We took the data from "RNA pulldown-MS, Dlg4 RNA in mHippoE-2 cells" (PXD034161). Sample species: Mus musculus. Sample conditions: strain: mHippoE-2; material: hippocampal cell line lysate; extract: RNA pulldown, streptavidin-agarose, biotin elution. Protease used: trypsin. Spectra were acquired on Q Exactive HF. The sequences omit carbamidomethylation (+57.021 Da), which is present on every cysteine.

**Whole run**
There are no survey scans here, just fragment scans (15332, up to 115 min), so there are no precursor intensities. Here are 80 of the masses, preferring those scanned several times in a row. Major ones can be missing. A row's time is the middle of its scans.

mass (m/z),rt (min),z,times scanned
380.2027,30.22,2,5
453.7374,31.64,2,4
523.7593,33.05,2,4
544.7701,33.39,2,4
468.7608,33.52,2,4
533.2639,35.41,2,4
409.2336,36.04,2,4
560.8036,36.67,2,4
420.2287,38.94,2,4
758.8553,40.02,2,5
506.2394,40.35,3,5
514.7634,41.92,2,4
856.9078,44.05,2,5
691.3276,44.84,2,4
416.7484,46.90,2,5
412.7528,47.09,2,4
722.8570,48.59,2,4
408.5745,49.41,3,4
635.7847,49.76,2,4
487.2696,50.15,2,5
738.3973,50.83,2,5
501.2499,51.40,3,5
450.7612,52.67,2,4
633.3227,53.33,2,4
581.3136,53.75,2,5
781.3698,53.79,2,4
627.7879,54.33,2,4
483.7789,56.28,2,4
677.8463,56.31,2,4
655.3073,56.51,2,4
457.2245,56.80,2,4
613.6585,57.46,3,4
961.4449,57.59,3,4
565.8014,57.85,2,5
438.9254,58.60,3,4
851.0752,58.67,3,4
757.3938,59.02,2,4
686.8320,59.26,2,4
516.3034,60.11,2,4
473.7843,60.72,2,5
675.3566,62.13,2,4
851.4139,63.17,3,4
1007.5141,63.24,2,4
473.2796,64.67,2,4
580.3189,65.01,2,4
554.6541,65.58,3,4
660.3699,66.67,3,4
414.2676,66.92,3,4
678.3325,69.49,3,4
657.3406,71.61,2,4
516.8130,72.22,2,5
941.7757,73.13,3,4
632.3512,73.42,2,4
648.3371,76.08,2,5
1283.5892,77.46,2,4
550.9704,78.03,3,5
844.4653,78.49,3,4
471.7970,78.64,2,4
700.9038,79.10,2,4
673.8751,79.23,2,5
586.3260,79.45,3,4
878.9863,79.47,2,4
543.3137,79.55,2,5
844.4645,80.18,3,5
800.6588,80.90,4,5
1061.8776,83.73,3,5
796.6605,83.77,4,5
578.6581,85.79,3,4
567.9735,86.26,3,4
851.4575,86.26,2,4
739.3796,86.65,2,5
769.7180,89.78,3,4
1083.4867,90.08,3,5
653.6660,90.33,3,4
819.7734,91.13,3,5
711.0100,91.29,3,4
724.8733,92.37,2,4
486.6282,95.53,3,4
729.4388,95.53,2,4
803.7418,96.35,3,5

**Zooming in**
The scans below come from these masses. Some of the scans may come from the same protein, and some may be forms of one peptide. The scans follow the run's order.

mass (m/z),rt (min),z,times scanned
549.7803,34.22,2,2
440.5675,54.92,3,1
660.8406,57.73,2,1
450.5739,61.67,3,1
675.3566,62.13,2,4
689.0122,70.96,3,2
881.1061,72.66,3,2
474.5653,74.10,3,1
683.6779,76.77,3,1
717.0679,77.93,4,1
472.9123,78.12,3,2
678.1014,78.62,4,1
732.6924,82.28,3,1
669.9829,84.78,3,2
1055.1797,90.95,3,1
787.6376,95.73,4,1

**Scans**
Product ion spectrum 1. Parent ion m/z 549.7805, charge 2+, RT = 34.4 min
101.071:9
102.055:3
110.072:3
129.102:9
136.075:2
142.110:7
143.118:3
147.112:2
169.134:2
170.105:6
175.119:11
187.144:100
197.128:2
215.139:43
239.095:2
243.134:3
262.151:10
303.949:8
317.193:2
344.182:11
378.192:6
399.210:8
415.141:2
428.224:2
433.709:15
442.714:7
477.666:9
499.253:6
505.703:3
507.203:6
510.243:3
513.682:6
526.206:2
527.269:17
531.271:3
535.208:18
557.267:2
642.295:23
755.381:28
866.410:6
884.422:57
Possible identities:
#1 TLELN[Deamidated]QHSR - very strong, 99%
Identified fragments: a2 = 187.14, y7 = 884.42, b2 = 215.14, y6 = 755.38, y5 = 642.30, y4 = 527.27, y7-H2O(2+) = 433.71, y1 = 175.12, b3 = 344.18, y2 = 262.15, imm(Q) = 101.07, y3 = 399.21, y7(2+) = 442.71, y7-H2O = 866.41, y8(2+) = 499.25, y6(2+) = 378.19, imm(H) = 110.07, imm(E) = 102.06, internal LE = 243.13, y4-NH3 = 510.24, b2-H2O = 197.13

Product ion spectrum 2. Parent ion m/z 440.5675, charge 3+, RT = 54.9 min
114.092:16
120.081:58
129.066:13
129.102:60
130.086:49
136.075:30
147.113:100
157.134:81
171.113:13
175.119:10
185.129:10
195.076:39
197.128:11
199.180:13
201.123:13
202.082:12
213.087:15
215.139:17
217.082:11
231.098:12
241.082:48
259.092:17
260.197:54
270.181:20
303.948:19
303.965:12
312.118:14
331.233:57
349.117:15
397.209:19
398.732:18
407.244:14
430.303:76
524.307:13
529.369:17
Possible identities:
#1 EEAISNM[Oxidation]VVALK - very strong, 99%
Identified fragments: y1 = 147.11, internal AI-CO = 157.13, y4 = 430.30, y1-H2O = 129.10, y3 = 331.23, y2 = 260.20, y1-NH3 = 130.09, b2-H2O = 241.08, internal VVA = 270.18, b2 = 259.09, y5 = 529.37, internal SNM[Oxidation] = 349.12, b3-H2O = 312.12, internal IS = 201.12, internal VA = 171.11, a2 = 231.10, internal SN = 202.08, internal AI = 185.13

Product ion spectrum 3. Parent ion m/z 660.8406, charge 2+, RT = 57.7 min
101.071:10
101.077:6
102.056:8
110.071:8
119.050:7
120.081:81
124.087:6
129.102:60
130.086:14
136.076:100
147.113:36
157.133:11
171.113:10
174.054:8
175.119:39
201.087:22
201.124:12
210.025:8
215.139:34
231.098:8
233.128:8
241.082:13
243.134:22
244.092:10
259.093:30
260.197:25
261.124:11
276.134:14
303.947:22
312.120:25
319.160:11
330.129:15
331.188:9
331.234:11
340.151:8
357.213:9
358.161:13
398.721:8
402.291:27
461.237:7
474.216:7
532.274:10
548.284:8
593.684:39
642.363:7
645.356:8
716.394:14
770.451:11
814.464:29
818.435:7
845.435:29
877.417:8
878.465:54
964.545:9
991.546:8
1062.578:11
Compared with scan 2, this peptide measures about 0.99 Da heavier. Recurring here: that scan's b2, y1, y2 and y3.
Possible identities:
#1 EEAISN[Deamidated]M[Oxidation]VVALK - strong, 95%
Identified fragments: y1-H2O = 129.10, y8 = 878.47, y1 = 147.11, b2 = 259.09, y8-CH4SO = 814.46, y2 = 260.20, b3-H2O = 312.12, b3 = 330.13, y1-NH3 = 130.09, b2-H2O = 241.08, y3 = 331.23, y10 = 1062.58, a2 = 231.10, a1 = 102.06, y9 = 991.55

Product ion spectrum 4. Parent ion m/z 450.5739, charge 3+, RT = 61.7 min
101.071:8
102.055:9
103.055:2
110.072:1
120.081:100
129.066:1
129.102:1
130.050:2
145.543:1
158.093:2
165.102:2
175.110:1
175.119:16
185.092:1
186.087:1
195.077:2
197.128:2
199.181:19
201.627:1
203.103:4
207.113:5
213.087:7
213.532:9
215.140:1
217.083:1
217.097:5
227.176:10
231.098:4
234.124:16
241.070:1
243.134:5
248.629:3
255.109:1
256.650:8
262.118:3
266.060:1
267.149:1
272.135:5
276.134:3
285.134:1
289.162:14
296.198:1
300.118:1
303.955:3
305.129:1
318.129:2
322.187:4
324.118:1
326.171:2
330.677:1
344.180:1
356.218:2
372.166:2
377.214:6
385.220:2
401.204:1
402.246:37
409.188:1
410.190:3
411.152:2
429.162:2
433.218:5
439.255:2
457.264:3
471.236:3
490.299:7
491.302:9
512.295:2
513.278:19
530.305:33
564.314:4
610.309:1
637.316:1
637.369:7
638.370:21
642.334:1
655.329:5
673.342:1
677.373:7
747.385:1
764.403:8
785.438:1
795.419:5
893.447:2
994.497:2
Possible identities:
#1 LLETESFQLNR - very strong, 99%
Identified fragments: imm(F) = 120.08, y3 = 402.25, y4 = 530.31, a2 = 199.18, y4-NH3 = 513.28, y1 = 175.12, y2 = 289.16, b2 = 227.18, imm(E) = 102.06, imm(Q) = 101.07, y6 = 764.40, y5 = 677.37, internal ET-H2O = 213.09, y2-NH3 = 272.14, b6-H2O = 655.33, internal LE = 243.13, internal ET-CO = 203.10, internal ET = 231.10, b4 = 457.26, internal FQ = 276.13, internal LET-H2O = 326.17, y4-H2O = 512.30, b4-H2O = 439.26, b3 = 356.22, y1-NH3 = 158.09, y3-NH3 = 385.22, internal TES = 318.13, y7 = 893.45, y8 = 994.50, y5-NH3(2+) = 330.68, internal LE-CO = 215.14, internal TES-H2O = 300.12, y3(2+) = 201.63, internal LET = 344.18, y6-NH3 = 747.39, b6 = 673.34, internal ES = 217.08

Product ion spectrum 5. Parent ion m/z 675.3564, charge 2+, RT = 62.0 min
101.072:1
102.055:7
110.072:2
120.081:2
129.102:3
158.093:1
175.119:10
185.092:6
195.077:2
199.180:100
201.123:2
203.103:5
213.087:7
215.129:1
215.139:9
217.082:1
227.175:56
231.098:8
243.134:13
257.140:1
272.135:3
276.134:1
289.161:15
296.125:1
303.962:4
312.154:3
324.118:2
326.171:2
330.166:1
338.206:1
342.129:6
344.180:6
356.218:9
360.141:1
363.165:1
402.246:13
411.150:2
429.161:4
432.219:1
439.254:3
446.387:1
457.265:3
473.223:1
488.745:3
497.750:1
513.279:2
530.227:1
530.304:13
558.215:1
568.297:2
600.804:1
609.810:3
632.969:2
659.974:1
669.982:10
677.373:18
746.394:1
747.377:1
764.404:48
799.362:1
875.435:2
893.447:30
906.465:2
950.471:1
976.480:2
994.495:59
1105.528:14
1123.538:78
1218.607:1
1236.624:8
The same neutral mass as scan 4, at another charge and at about the same time. Shared peaks include that scan's y1, y2, y3, y4, y5, y6, y7 and y8.
Possible identities:
#1 LLETESFQLNR - very strong, 99%
Identified fragments: a2 = 199.18, y9 = 1123.54, y8 = 994.50, b2 = 227.18, y6 = 764.40, y7 = 893.45, y5 = 677.37, y2 = 289.16, y9-H2O = 1105.53, y4 = 530.30, y3 = 402.25, internal LE = 243.13, y1 = 175.12, internal LE-CO = 215.14, b3 = 356.22, y10 = 1236.62, internal ET = 231.10, imm(E) = 102.06, internal ET-H2O = 213.09, internal ETE-H2O = 342.13, internal LET = 344.18, internal ET-CO = 203.10, y8-H2O(2+) = 488.75, y10-H2O(2+) = 609.81, y2-NH3 = 272.14, b4 = 457.27, b4-H2O = 439.25, imm(F) = 120.08, internal LET-H2O = 326.17, y4-NH3 = 513.28, y7-H2O = 875.44, b5-H2O = 568.30, y8-H2O = 976.48, internal SFQ = 363.17, y6-NH3 = 747.38, b3-H2O = 338.21, y10-H2O = 1218.61, internal ES = 217.08, internal ETE = 360.14, y8(2+) = 497.75, y6-H2O = 746.39, y1-NH3 = 158.09, internal LETE = 473.22, imm(Q) = 101.07, internal FQ = 276.13

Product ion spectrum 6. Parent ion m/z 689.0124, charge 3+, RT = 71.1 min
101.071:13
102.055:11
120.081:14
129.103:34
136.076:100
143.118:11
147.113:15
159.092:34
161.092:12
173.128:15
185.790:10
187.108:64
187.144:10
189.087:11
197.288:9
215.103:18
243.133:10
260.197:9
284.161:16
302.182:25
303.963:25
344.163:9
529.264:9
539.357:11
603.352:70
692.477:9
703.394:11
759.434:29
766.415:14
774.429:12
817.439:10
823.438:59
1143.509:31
Possible identities:
#1 DVDDGLKAAEEVGYPVM[Oxidation]IK - strong, 90%
Identified fragments: imm(Y) = 136.08, y5 = 603.35, a2 = 187.11, y7 = 823.44, y1-H2O = 129.10, b11 = 1143.51, y5(2+) = 302.18, b2 = 215.10, y1 = 147.11, y6 = 766.42, y5-CH4SO = 539.36, imm(E) = 102.06, y2 = 260.20, internal PVM[Oxidation] = 344.16

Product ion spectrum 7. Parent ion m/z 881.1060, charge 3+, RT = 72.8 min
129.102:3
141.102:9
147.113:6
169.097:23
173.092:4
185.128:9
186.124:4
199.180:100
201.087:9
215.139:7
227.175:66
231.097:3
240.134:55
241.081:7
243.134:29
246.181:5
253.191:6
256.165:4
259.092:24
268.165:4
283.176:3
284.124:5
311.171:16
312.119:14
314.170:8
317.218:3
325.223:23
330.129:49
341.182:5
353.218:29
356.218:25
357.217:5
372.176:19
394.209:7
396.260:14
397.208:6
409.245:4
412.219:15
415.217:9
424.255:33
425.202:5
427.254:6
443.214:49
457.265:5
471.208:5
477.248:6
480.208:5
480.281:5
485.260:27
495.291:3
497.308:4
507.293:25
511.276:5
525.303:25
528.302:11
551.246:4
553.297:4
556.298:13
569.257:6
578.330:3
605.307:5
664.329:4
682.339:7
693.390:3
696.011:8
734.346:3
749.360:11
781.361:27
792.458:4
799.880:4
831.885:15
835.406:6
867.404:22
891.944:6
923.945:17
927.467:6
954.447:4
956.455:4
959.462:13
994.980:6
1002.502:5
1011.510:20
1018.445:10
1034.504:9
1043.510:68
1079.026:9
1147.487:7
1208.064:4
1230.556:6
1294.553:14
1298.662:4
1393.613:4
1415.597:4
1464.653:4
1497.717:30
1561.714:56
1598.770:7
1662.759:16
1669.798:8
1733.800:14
Possible identities:
#1 IIEEAPAAIATPAVFEHM[Oxidation]EQCAVK - very strong, 99%
Identified fragments: a2 = 199.18, y19(2+) = 1043.51, b2 = 227.18, y13 = 1561.71, internal APA = 240.13, internal EEA = 330.13, internal IEEA = 443.21, internal PAAIA = 424.26, y13-CH4SO = 1497.72, internal IE = 243.13, internal PAAI = 353.22, y13(2+) = 781.36, b4 = 485.26, internal PAAIAT = 525.30, b3 = 356.22, internal EE = 259.09, internal AP = 169.10, y15(2+) = 867.40, y19-CH4SO(2+) = 1011.51, internal IEE = 372.18, y16(2+) = 923.95, internal APAA = 311.17, y14 = 1662.76, y14(2+) = 831.89, internal EEA-H2O = 312.12, y10 = 1294.55, y15 = 1733.80, y17(2+) = 959.46, b5 = 556.30, y13-CH4SO(2+) = 749.36, a5 = 528.30, y8 = 1018.45, internal AP-CO = 141.10, y19-H2O(2+) = 1034.50, internal EA = 201.09, internal AI = 185.13, y20(2+) = 1079.03, y15-CH4SO = 1669.80, internal EE-H2O = 241.08, y9 = 1147.49, y14-CH4SO = 1598.77, internal IE-CO = 215.14, y10-CH4SO = 1230.56, y17-CH4SO(2+) = 927.47, y1 = 147.11, y15-CH4SO(2+) = 835.41, y16-CH4SO(2+) = 891.94, y18(2+) = 994.98, y4 = 477.25, a4 = 457.27, y5 = 605.31, internal ATPA = 341.18, y2 = 246.18, y22(2+) = 1208.06, internal AAI = 256.17, internal PAV = 268.17, internal AT = 173.09, y12 = 1464.65, y14-CH4SO(2+) = 799.88, y8-CH4SO = 954.45, y11 = 1393.61, y1-H2O = 129.10, y6 = 734.35, internal EE-CO = 231.10, y3 = 317.22

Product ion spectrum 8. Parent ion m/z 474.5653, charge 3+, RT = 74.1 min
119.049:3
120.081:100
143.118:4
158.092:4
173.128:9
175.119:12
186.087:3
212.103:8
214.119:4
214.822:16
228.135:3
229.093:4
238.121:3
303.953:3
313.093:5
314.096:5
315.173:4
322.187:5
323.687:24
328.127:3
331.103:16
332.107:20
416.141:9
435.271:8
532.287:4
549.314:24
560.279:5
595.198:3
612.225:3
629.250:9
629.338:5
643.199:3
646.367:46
Possible identities:
#1 VNNADDFPNLFR - very strong, 99%
Identified fragments: imm(F) = 120.08, y5 = 646.37, y5(2+) = 323.69, y4 = 549.31, y1 = 175.12, internal NADD = 416.14, b6 = 629.25, internal PN = 212.10, y3 = 435.27, y5-NH3 = 629.34, y2 = 322.19, y5-NH3(2+) = 315.17, y1-NH3 = 158.09, y4-NH3 = 532.29, internal NN = 229.09, b2 = 214.12, b6-NH3 = 612.23, internal NA = 186.09, internal NL = 228.14

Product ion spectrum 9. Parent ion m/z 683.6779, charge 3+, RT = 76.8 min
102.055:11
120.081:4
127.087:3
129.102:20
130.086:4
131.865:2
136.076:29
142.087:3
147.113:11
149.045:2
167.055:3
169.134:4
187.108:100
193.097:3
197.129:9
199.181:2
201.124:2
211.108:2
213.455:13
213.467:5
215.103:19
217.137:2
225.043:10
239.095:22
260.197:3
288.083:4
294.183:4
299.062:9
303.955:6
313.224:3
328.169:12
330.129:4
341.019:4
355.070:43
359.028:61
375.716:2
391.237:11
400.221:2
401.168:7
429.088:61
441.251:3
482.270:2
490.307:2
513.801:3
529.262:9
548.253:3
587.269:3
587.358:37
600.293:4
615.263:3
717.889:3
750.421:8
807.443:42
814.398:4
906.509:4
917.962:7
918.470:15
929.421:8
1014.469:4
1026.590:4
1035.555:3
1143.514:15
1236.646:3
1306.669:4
Compared with scan 6, this peptide measures about 16.00 Da lighter. Recurring here: scan 6's b2, b11, y1 and y2. Shifted by that mass, divided by the ion's charge: scan 6's y5 to 587.36, y5(2+) to 294.18, y6 to 750.42, y7 to 807.44.
Possible identities:
#1 DVDDGLKAAEEVGYPVMIK - very strong, 99%
Identified fragments: a2 = 187.11, y7 = 807.44, y5 = 587.36, imm(Y) = 136.08, y1-H2O = 129.10, b2 = 215.10, b11 = 1143.51, y17(2+)+i = 918.47, internal PVM = 328.17, y3 = 391.24, y1 = 147.11, imm(E) = 102.06, internal PV = 197.13, y6 = 750.42, y17(2+) = 917.96, internal DDGL = 401.17, y8 = 906.51, internal DDG = 288.08, b3 = 330.13, y1-NH3 = 130.09, b10 = 1014.47, y5(2+) = 294.18, b8 = 814.40, internal PV-CO = 169.13, y12 = 1306.67, internal LKA = 313.22, y13(2+) = 717.89, y2 = 260.20, b6 = 615.26, a6 = 587.27, y9 = 1035.56, internal PVMI = 441.25, y4 = 490.31, y6(2+) = 375.72, internal KAAE = 400.22

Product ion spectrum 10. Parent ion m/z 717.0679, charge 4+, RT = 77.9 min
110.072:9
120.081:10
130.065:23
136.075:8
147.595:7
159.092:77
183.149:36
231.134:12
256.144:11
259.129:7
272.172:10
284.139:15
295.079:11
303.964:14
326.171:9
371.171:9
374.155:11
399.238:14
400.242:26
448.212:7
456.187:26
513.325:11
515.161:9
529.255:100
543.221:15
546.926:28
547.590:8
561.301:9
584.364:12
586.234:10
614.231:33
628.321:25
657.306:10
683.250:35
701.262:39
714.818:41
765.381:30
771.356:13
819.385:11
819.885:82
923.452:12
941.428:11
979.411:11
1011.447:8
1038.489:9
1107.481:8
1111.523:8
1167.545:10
Possible identities:
#1 M[Oxidation]M[Oxidation]YGVSPWGDAPIDFENSAHVPCPR - very strong, 99%
Identified fragments: y4 = 529.26, y14(2+) = 819.89, imm(W) = 159.09, y12(2+) = 714.82, b6 = 701.26, b6-H2O = 683.25, b5 = 614.23, y6 = 765.38, y14(3+) = 546.93, internal PWGD = 456.19, y5 = 628.32, internal PW = 284.14, y13(2+) = 771.36, y8 = 923.45, internal PW-CO = 256.14, y17(2+) = 941.43, b2 = 295.08, y7-NH3 = 819.39, y2 = 272.17, a5 = 586.23, y11(2+) = 657.31, imm(F) = 120.08, imm(H) = 110.07, internal SPW = 371.17, b4 = 515.16, internal PID = 326.17, imm(Y) = 136.08

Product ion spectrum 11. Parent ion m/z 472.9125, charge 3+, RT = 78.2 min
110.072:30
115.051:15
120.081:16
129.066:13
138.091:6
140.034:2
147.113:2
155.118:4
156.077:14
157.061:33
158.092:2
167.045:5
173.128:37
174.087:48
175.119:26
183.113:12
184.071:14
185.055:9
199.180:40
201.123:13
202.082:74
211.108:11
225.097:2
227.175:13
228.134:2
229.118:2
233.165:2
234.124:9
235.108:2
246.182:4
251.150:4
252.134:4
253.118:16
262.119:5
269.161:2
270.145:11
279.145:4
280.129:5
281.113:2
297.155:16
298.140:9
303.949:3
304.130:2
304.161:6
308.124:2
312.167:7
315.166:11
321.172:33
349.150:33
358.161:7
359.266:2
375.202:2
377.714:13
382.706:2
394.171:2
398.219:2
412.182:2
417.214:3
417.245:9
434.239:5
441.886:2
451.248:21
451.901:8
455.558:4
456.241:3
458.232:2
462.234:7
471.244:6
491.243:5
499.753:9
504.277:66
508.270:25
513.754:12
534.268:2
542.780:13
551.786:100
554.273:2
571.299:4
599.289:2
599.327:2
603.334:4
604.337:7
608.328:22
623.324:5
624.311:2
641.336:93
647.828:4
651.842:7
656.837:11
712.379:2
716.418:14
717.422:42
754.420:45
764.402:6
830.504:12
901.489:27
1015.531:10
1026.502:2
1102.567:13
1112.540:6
Possible identities:
#1 NSISNFLHSLER - very strong, 99%
Identified fragments: y9(2+) = 551.79, y5 = 641.34, b2 = 202.08, y4 = 504.28, a2 = 174.09, y6 = 754.42, internal SI-CO = 173.13, internal SNF = 349.15, y5(2+) = 321.17, imm(H) = 110.07, y7 = 901.49, y1 = 175.12, y8(2+) = 508.27, y10(2+) = 608.33, y7(2+) = 451.25, b3-H2O = 297.16, imm(F) = 120.08, b2-H2O = 184.07, y9 = 1102.57, y6(2+) = 377.71, internal SI = 201.12, y9-H2O(2+) = 542.78, internal SI-H2O = 183.11, b3 = 315.17, y8 = 1015.53, b3-NH3 = 298.14, internal NF-CO = 234.12, y3 = 417.25, y8-NH3(2+) = 499.75, b2-NH3 = 185.06, internal ISNF = 462.23, y5-H2O(2+) = 312.17, y11(2+) = 651.84, y2 = 304.16, internal NF = 262.12, y5-H2O = 623.32, internal LH = 251.15, internal FLH = 398.22, y5-NH3 = 624.31, internal NFL = 375.20, y1-NH3 = 158.09, internal HS = 225.10, y10-H2O(2+) = 599.33

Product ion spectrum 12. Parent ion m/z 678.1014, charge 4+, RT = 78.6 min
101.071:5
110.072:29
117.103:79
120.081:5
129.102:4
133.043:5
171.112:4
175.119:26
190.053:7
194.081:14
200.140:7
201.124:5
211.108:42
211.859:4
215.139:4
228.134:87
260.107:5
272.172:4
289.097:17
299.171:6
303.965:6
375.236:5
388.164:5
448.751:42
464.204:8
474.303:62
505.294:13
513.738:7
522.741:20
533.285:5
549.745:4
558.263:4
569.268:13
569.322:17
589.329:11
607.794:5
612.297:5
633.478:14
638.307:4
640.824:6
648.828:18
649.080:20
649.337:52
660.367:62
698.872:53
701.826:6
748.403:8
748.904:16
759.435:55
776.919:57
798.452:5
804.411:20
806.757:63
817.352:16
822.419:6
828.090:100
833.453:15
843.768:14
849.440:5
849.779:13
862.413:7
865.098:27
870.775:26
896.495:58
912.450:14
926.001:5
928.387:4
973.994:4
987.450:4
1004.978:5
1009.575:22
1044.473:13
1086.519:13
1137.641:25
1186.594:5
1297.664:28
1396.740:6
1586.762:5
Possible identities:
#1 VQAERPDTM[Oxidation]LGVVCGALHVADVSLR - very strong, 99%
Identified fragments: y23(3+) = 828.09, b2 = 228.13, y4 = 474.30, y6 = 660.37, y8 = 896.50, y15(2+) = 776.92, y7 = 759.44, y13(2+) = 698.87, y12(2+) = 649.34, b2-NH3 = 211.11, y8(2+) = 448.75, imm(H) = 110.07, y12 = 1297.66, y1 = 175.12, y24(3+) = 870.78, y11 = 1137.64, y9 = 1009.58, y22(3+) = 804.41, b9(2+) = 522.74, y11(2+) = 569.32, internal CGA = 289.10, y16(2+) = 833.45, y9(2+) = 505.29, b9 = 1044.47, y5 = 589.33, y14(2+) = 748.40, a2 = 200.14, b9-H2O(2+) = 513.74, y12-NH3(2+) = 640.82, b3 = 299.17, y13 = 1396.74, b11(2+) = 607.79, internal SL = 201.12, y3 = 375.24, imm(Q) = 101.07, imm(C(cam)) = 133.04, internal VC = 260.11, internal VCGA = 388.16, internal LG = 171.11

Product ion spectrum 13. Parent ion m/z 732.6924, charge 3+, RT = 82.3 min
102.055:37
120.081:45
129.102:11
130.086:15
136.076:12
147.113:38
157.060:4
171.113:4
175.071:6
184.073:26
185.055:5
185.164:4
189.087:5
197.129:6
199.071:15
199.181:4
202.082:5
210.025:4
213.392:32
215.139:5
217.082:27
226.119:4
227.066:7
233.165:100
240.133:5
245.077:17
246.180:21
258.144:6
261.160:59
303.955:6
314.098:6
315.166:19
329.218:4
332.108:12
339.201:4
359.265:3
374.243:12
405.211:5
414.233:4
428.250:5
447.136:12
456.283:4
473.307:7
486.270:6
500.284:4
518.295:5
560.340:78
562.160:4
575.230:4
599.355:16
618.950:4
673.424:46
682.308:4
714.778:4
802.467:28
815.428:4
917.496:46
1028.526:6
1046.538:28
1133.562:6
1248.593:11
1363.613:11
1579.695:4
Possible identities:
#1 FIIGSVSEDN[Deamidated]SEDEISNLVK - very strong, 98%
Identified fragments: a2 = 233.17, y5 = 560.34, b2 = 261.16, y8 = 917.50, y6 = 673.42, imm(F) = 120.08, y1 = 147.11, imm(E) = 102.06, y7 = 802.47, y9 = 1046.54, internal SE = 217.08, internal SN-H2O = 184.07, y2 = 246.18, internal ISN = 315.17, internal ED = 245.08, b6-H2O = 599.36, y1-NH3 = 130.09, internal SE-H2O = 199.07, b3 = 374.24, internal SED = 332.11, internal SEDN[Deamidated] = 447.14, y12 = 1363.61, y11 = 1248.59, y1-H2O = 129.10, y4 = 473.31, internal ED-H2O = 227.07, internal SED-H2O = 314.10, y9-H2O = 1028.53, internal IGS = 258.14, y10 = 1133.56, internal SN = 202.08, internal SE-CO = 189.09, internal IGS-H2O = 240.13, internal ISNL = 428.25, b5 = 518.30, b5-H2O = 500.28, y14 = 1579.70, internal SNLV = 414.23, y4-NH3 = 456.28, b8-H2O = 815.43, y12(2+) = 682.31, internal IG = 171.11, y3 = 359.27

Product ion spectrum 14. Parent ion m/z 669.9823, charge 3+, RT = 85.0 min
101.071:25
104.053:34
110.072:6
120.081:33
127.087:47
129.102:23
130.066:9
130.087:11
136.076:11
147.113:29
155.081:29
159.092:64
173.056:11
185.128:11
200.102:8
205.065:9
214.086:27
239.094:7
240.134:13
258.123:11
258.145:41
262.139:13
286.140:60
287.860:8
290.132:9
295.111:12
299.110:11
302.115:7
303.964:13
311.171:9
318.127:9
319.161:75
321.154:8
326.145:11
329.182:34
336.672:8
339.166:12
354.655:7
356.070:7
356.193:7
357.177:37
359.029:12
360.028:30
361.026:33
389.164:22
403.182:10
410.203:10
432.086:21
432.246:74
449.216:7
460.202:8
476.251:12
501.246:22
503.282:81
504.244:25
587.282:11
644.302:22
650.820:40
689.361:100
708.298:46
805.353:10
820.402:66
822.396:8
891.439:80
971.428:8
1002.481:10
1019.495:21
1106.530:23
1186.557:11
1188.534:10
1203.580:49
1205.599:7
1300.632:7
Possible identities:
#1 N[Deamidated]GIAFM[Oxidation]GPPSQAMWALGDK - strong, 95%
Identified fragments: y6 = 689.36, y5 = 503.28, y8 = 891.44, y3 = 319.16, y4 = 432.25, y7 = 820.40, imm(W) = 159.09, b3 = 286.14, y11 = 1203.58, internal GP-CO = 127.09, b7 = 708.30, a3 = 258.15, y12(2+) = 650.82, b4 = 357.18, imm(M) = 104.05, a4 = 329.18, imm(F) = 120.08, internal GP = 155.08, y1 = 147.11, imm(Q) = 101.07, b5 = 504.24, y10 = 1106.53, y1-H2O = 129.10, internal AMW = 389.16, b7-CH4SO = 644.30, y9-H2O(2+) = 501.25, y9 = 1019.50, y2 = 262.14, internal FM[Oxidation] = 295.11, a5 = 476.25, b4-H2O = 339.17, b2 = 173.06, y1-NH3 = 130.09, b6-CH4SO = 587.28, internal IA = 185.13, internal WA = 258.12, y11-NH3 = 1186.56, b12 = 1188.53, internal PPSQ = 410.20, b8 = 805.35, internal MW = 318.13, internal M[Oxidation]G = 205.07, internal MW-CO = 290.13, internal AMWA = 460.20, y6-NH3(2+) = 336.67, b10-H2O = 971.43, internal QA = 200.10, y12 = 1300.63, internal M[Oxidation]GP = 302.12

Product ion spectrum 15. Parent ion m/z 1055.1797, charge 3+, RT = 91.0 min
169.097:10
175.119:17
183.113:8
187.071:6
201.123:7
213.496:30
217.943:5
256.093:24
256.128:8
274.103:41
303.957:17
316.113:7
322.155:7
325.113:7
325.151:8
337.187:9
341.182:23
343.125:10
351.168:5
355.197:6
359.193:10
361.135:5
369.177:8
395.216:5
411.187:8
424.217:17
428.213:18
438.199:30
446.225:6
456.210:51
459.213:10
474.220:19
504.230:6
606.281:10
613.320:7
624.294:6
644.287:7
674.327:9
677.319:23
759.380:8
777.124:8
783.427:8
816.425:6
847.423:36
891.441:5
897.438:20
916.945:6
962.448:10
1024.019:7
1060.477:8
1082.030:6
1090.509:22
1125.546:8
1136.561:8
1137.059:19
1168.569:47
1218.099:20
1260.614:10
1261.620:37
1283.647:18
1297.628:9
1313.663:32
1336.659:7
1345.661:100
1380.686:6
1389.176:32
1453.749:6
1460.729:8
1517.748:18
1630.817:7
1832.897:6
Possible identities:
#1 EGSLSPASVSSDTLSDLGISGLQDGLAFHM[Oxidation]R - very strong, 99%
Identified fragments: y26(2+) = 1345.66, b5-H2O = 456.21, y22(2+) = 1168.57, b3 = 274.10, y24(2+) = 1261.62, y7 = 847.42, y26-CH4SO(2+) = 1313.66, y27(2+) = 1389.18, b3-H2O = 256.09, y5 = 677.32, y9 = 1090.51, y23(2+) = 1218.10, b10-H2O = 897.44, y22-CH4SO(2+)+i = 1137.06, b5 = 474.22, y14 = 1517.75, y12-CH4SO = 1283.65, y1 = 175.12, y7(2+) = 424.22, y4 = 606.28, y8 = 962.45, y3 = 459.21, y11 = 1260.61, internal PA = 169.10, y12(2+) = 674.33, y22-CH4SO(2+) = 1136.56, internal SPA = 256.13, y14(2+) = 759.38, y13 = 1460.73, y7-CH4SO = 783.43, b4-H2O = 369.18, internal SL-H2O = 183.11, y19(2+) = 1024.02, internal SL = 201.12, y2 = 322.16, y26-H2O(2+) = 1336.66, y5-CH4SO = 613.32, a5 = 446.23, y17(2+) = 916.95, y14-CH4SO = 1453.75, y17 = 1832.90, b2 = 187.07, internal PASV = 355.20, b7-H2O = 624.29, y3-CH4SO = 395.22

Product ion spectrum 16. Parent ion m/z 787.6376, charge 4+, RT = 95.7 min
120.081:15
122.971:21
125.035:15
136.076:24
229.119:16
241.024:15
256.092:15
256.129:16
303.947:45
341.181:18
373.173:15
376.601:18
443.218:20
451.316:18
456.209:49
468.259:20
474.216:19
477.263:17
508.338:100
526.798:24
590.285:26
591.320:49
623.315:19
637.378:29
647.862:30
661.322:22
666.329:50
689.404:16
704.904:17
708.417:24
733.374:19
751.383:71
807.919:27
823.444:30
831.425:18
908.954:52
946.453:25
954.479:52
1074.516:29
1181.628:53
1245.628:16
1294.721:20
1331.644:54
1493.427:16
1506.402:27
Compared with scan 15, the neutral mass is about 16.00 Da lighter. The peaks in common include scan 15's b5. Moved by the same mass: scan 15's y3 to 443.22, y4 to 590.29, y5 to 661.32, y7 to 831.43, y8 to 946.45.
Possible identities:
#1 EGSLSPASVSSDTLSDLGISGLQDGLAFHMR - strong, 90%
Identified fragments: y14(2+) = 751.38, b14 = 1331.64, y17(2+) = 908.95, y12(2+) = 666.33, b5-H2O = 456.21, y9 = 1074.52, y15(2+) = 807.92, y4 = 590.29, y8 = 946.45, y5 = 661.32, y3 = 443.22, b5 = 474.22, y7 = 831.43, internal SPA = 256.13, imm(F) = 120.08, internal SDLG = 373.17, b3-H2O = 256.09

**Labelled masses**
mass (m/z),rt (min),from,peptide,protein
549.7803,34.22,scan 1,TLELN[Deamidated]QHSR,Acaca
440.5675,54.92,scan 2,EEAISNM[Oxidation]VVALK,Acaca (or a close relative)
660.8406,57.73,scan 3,EEAISN[Deamidated]M[Oxidation]VVALK,Acaca (or a close relative)
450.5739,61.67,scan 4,LLETESFQLNR,Acaca
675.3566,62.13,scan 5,LLETESFQLNR,Acaca
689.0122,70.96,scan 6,DVDDGLKAAEEVGYPVM[Oxidation]IK,Acaca
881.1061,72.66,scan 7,IIEEAPAAIATPAVFEHM[Oxidation]EQCAVK,Acaca
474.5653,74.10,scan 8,VNNADDFPNLFR,Acaca
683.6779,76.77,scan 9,DVDDGLKAAEEVGYPVMIK,Acaca
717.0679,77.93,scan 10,M[Oxidation]M[Oxidation]YGVSPWGDAPIDFENSAHVPCPR,Acaca
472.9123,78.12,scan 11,NSISNFLHSLER,Acaca
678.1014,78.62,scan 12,VQAERPDTM[Oxidation]LGVVCGALHVADVSLR,Acaca
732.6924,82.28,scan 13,FIIGSVSEDN[Deamidated]SEDEISNLVK,Acaca
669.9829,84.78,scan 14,N[Deamidated]GIAFM[Oxidation]GPPSQAMWALGDK,Acaca
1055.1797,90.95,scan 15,EGSLSPASVSSDTLSDLGISGLQDGLAFHM[Oxidation]R,Acaca
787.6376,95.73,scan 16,EGSLSPASVSSDTLSDLGISGLQDGLAFHMR,Acaca

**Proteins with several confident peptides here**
- Scans 1, 2, 3, 4, 5, 6, 7, 8, 9, 10, 11, 12, 13, 14, 15 and 16: 12 peptides of Acetyl-CoA carboxylase 1 (Acaca, Q5SWU9). These scans cover residues 10-38, 45-75, 224-242, 292-310, 323-334, 386-409, 477-501, 567-578, 596-606 and 620-656 of its 2345 residues. 1 of the peptides could also come from a close relative.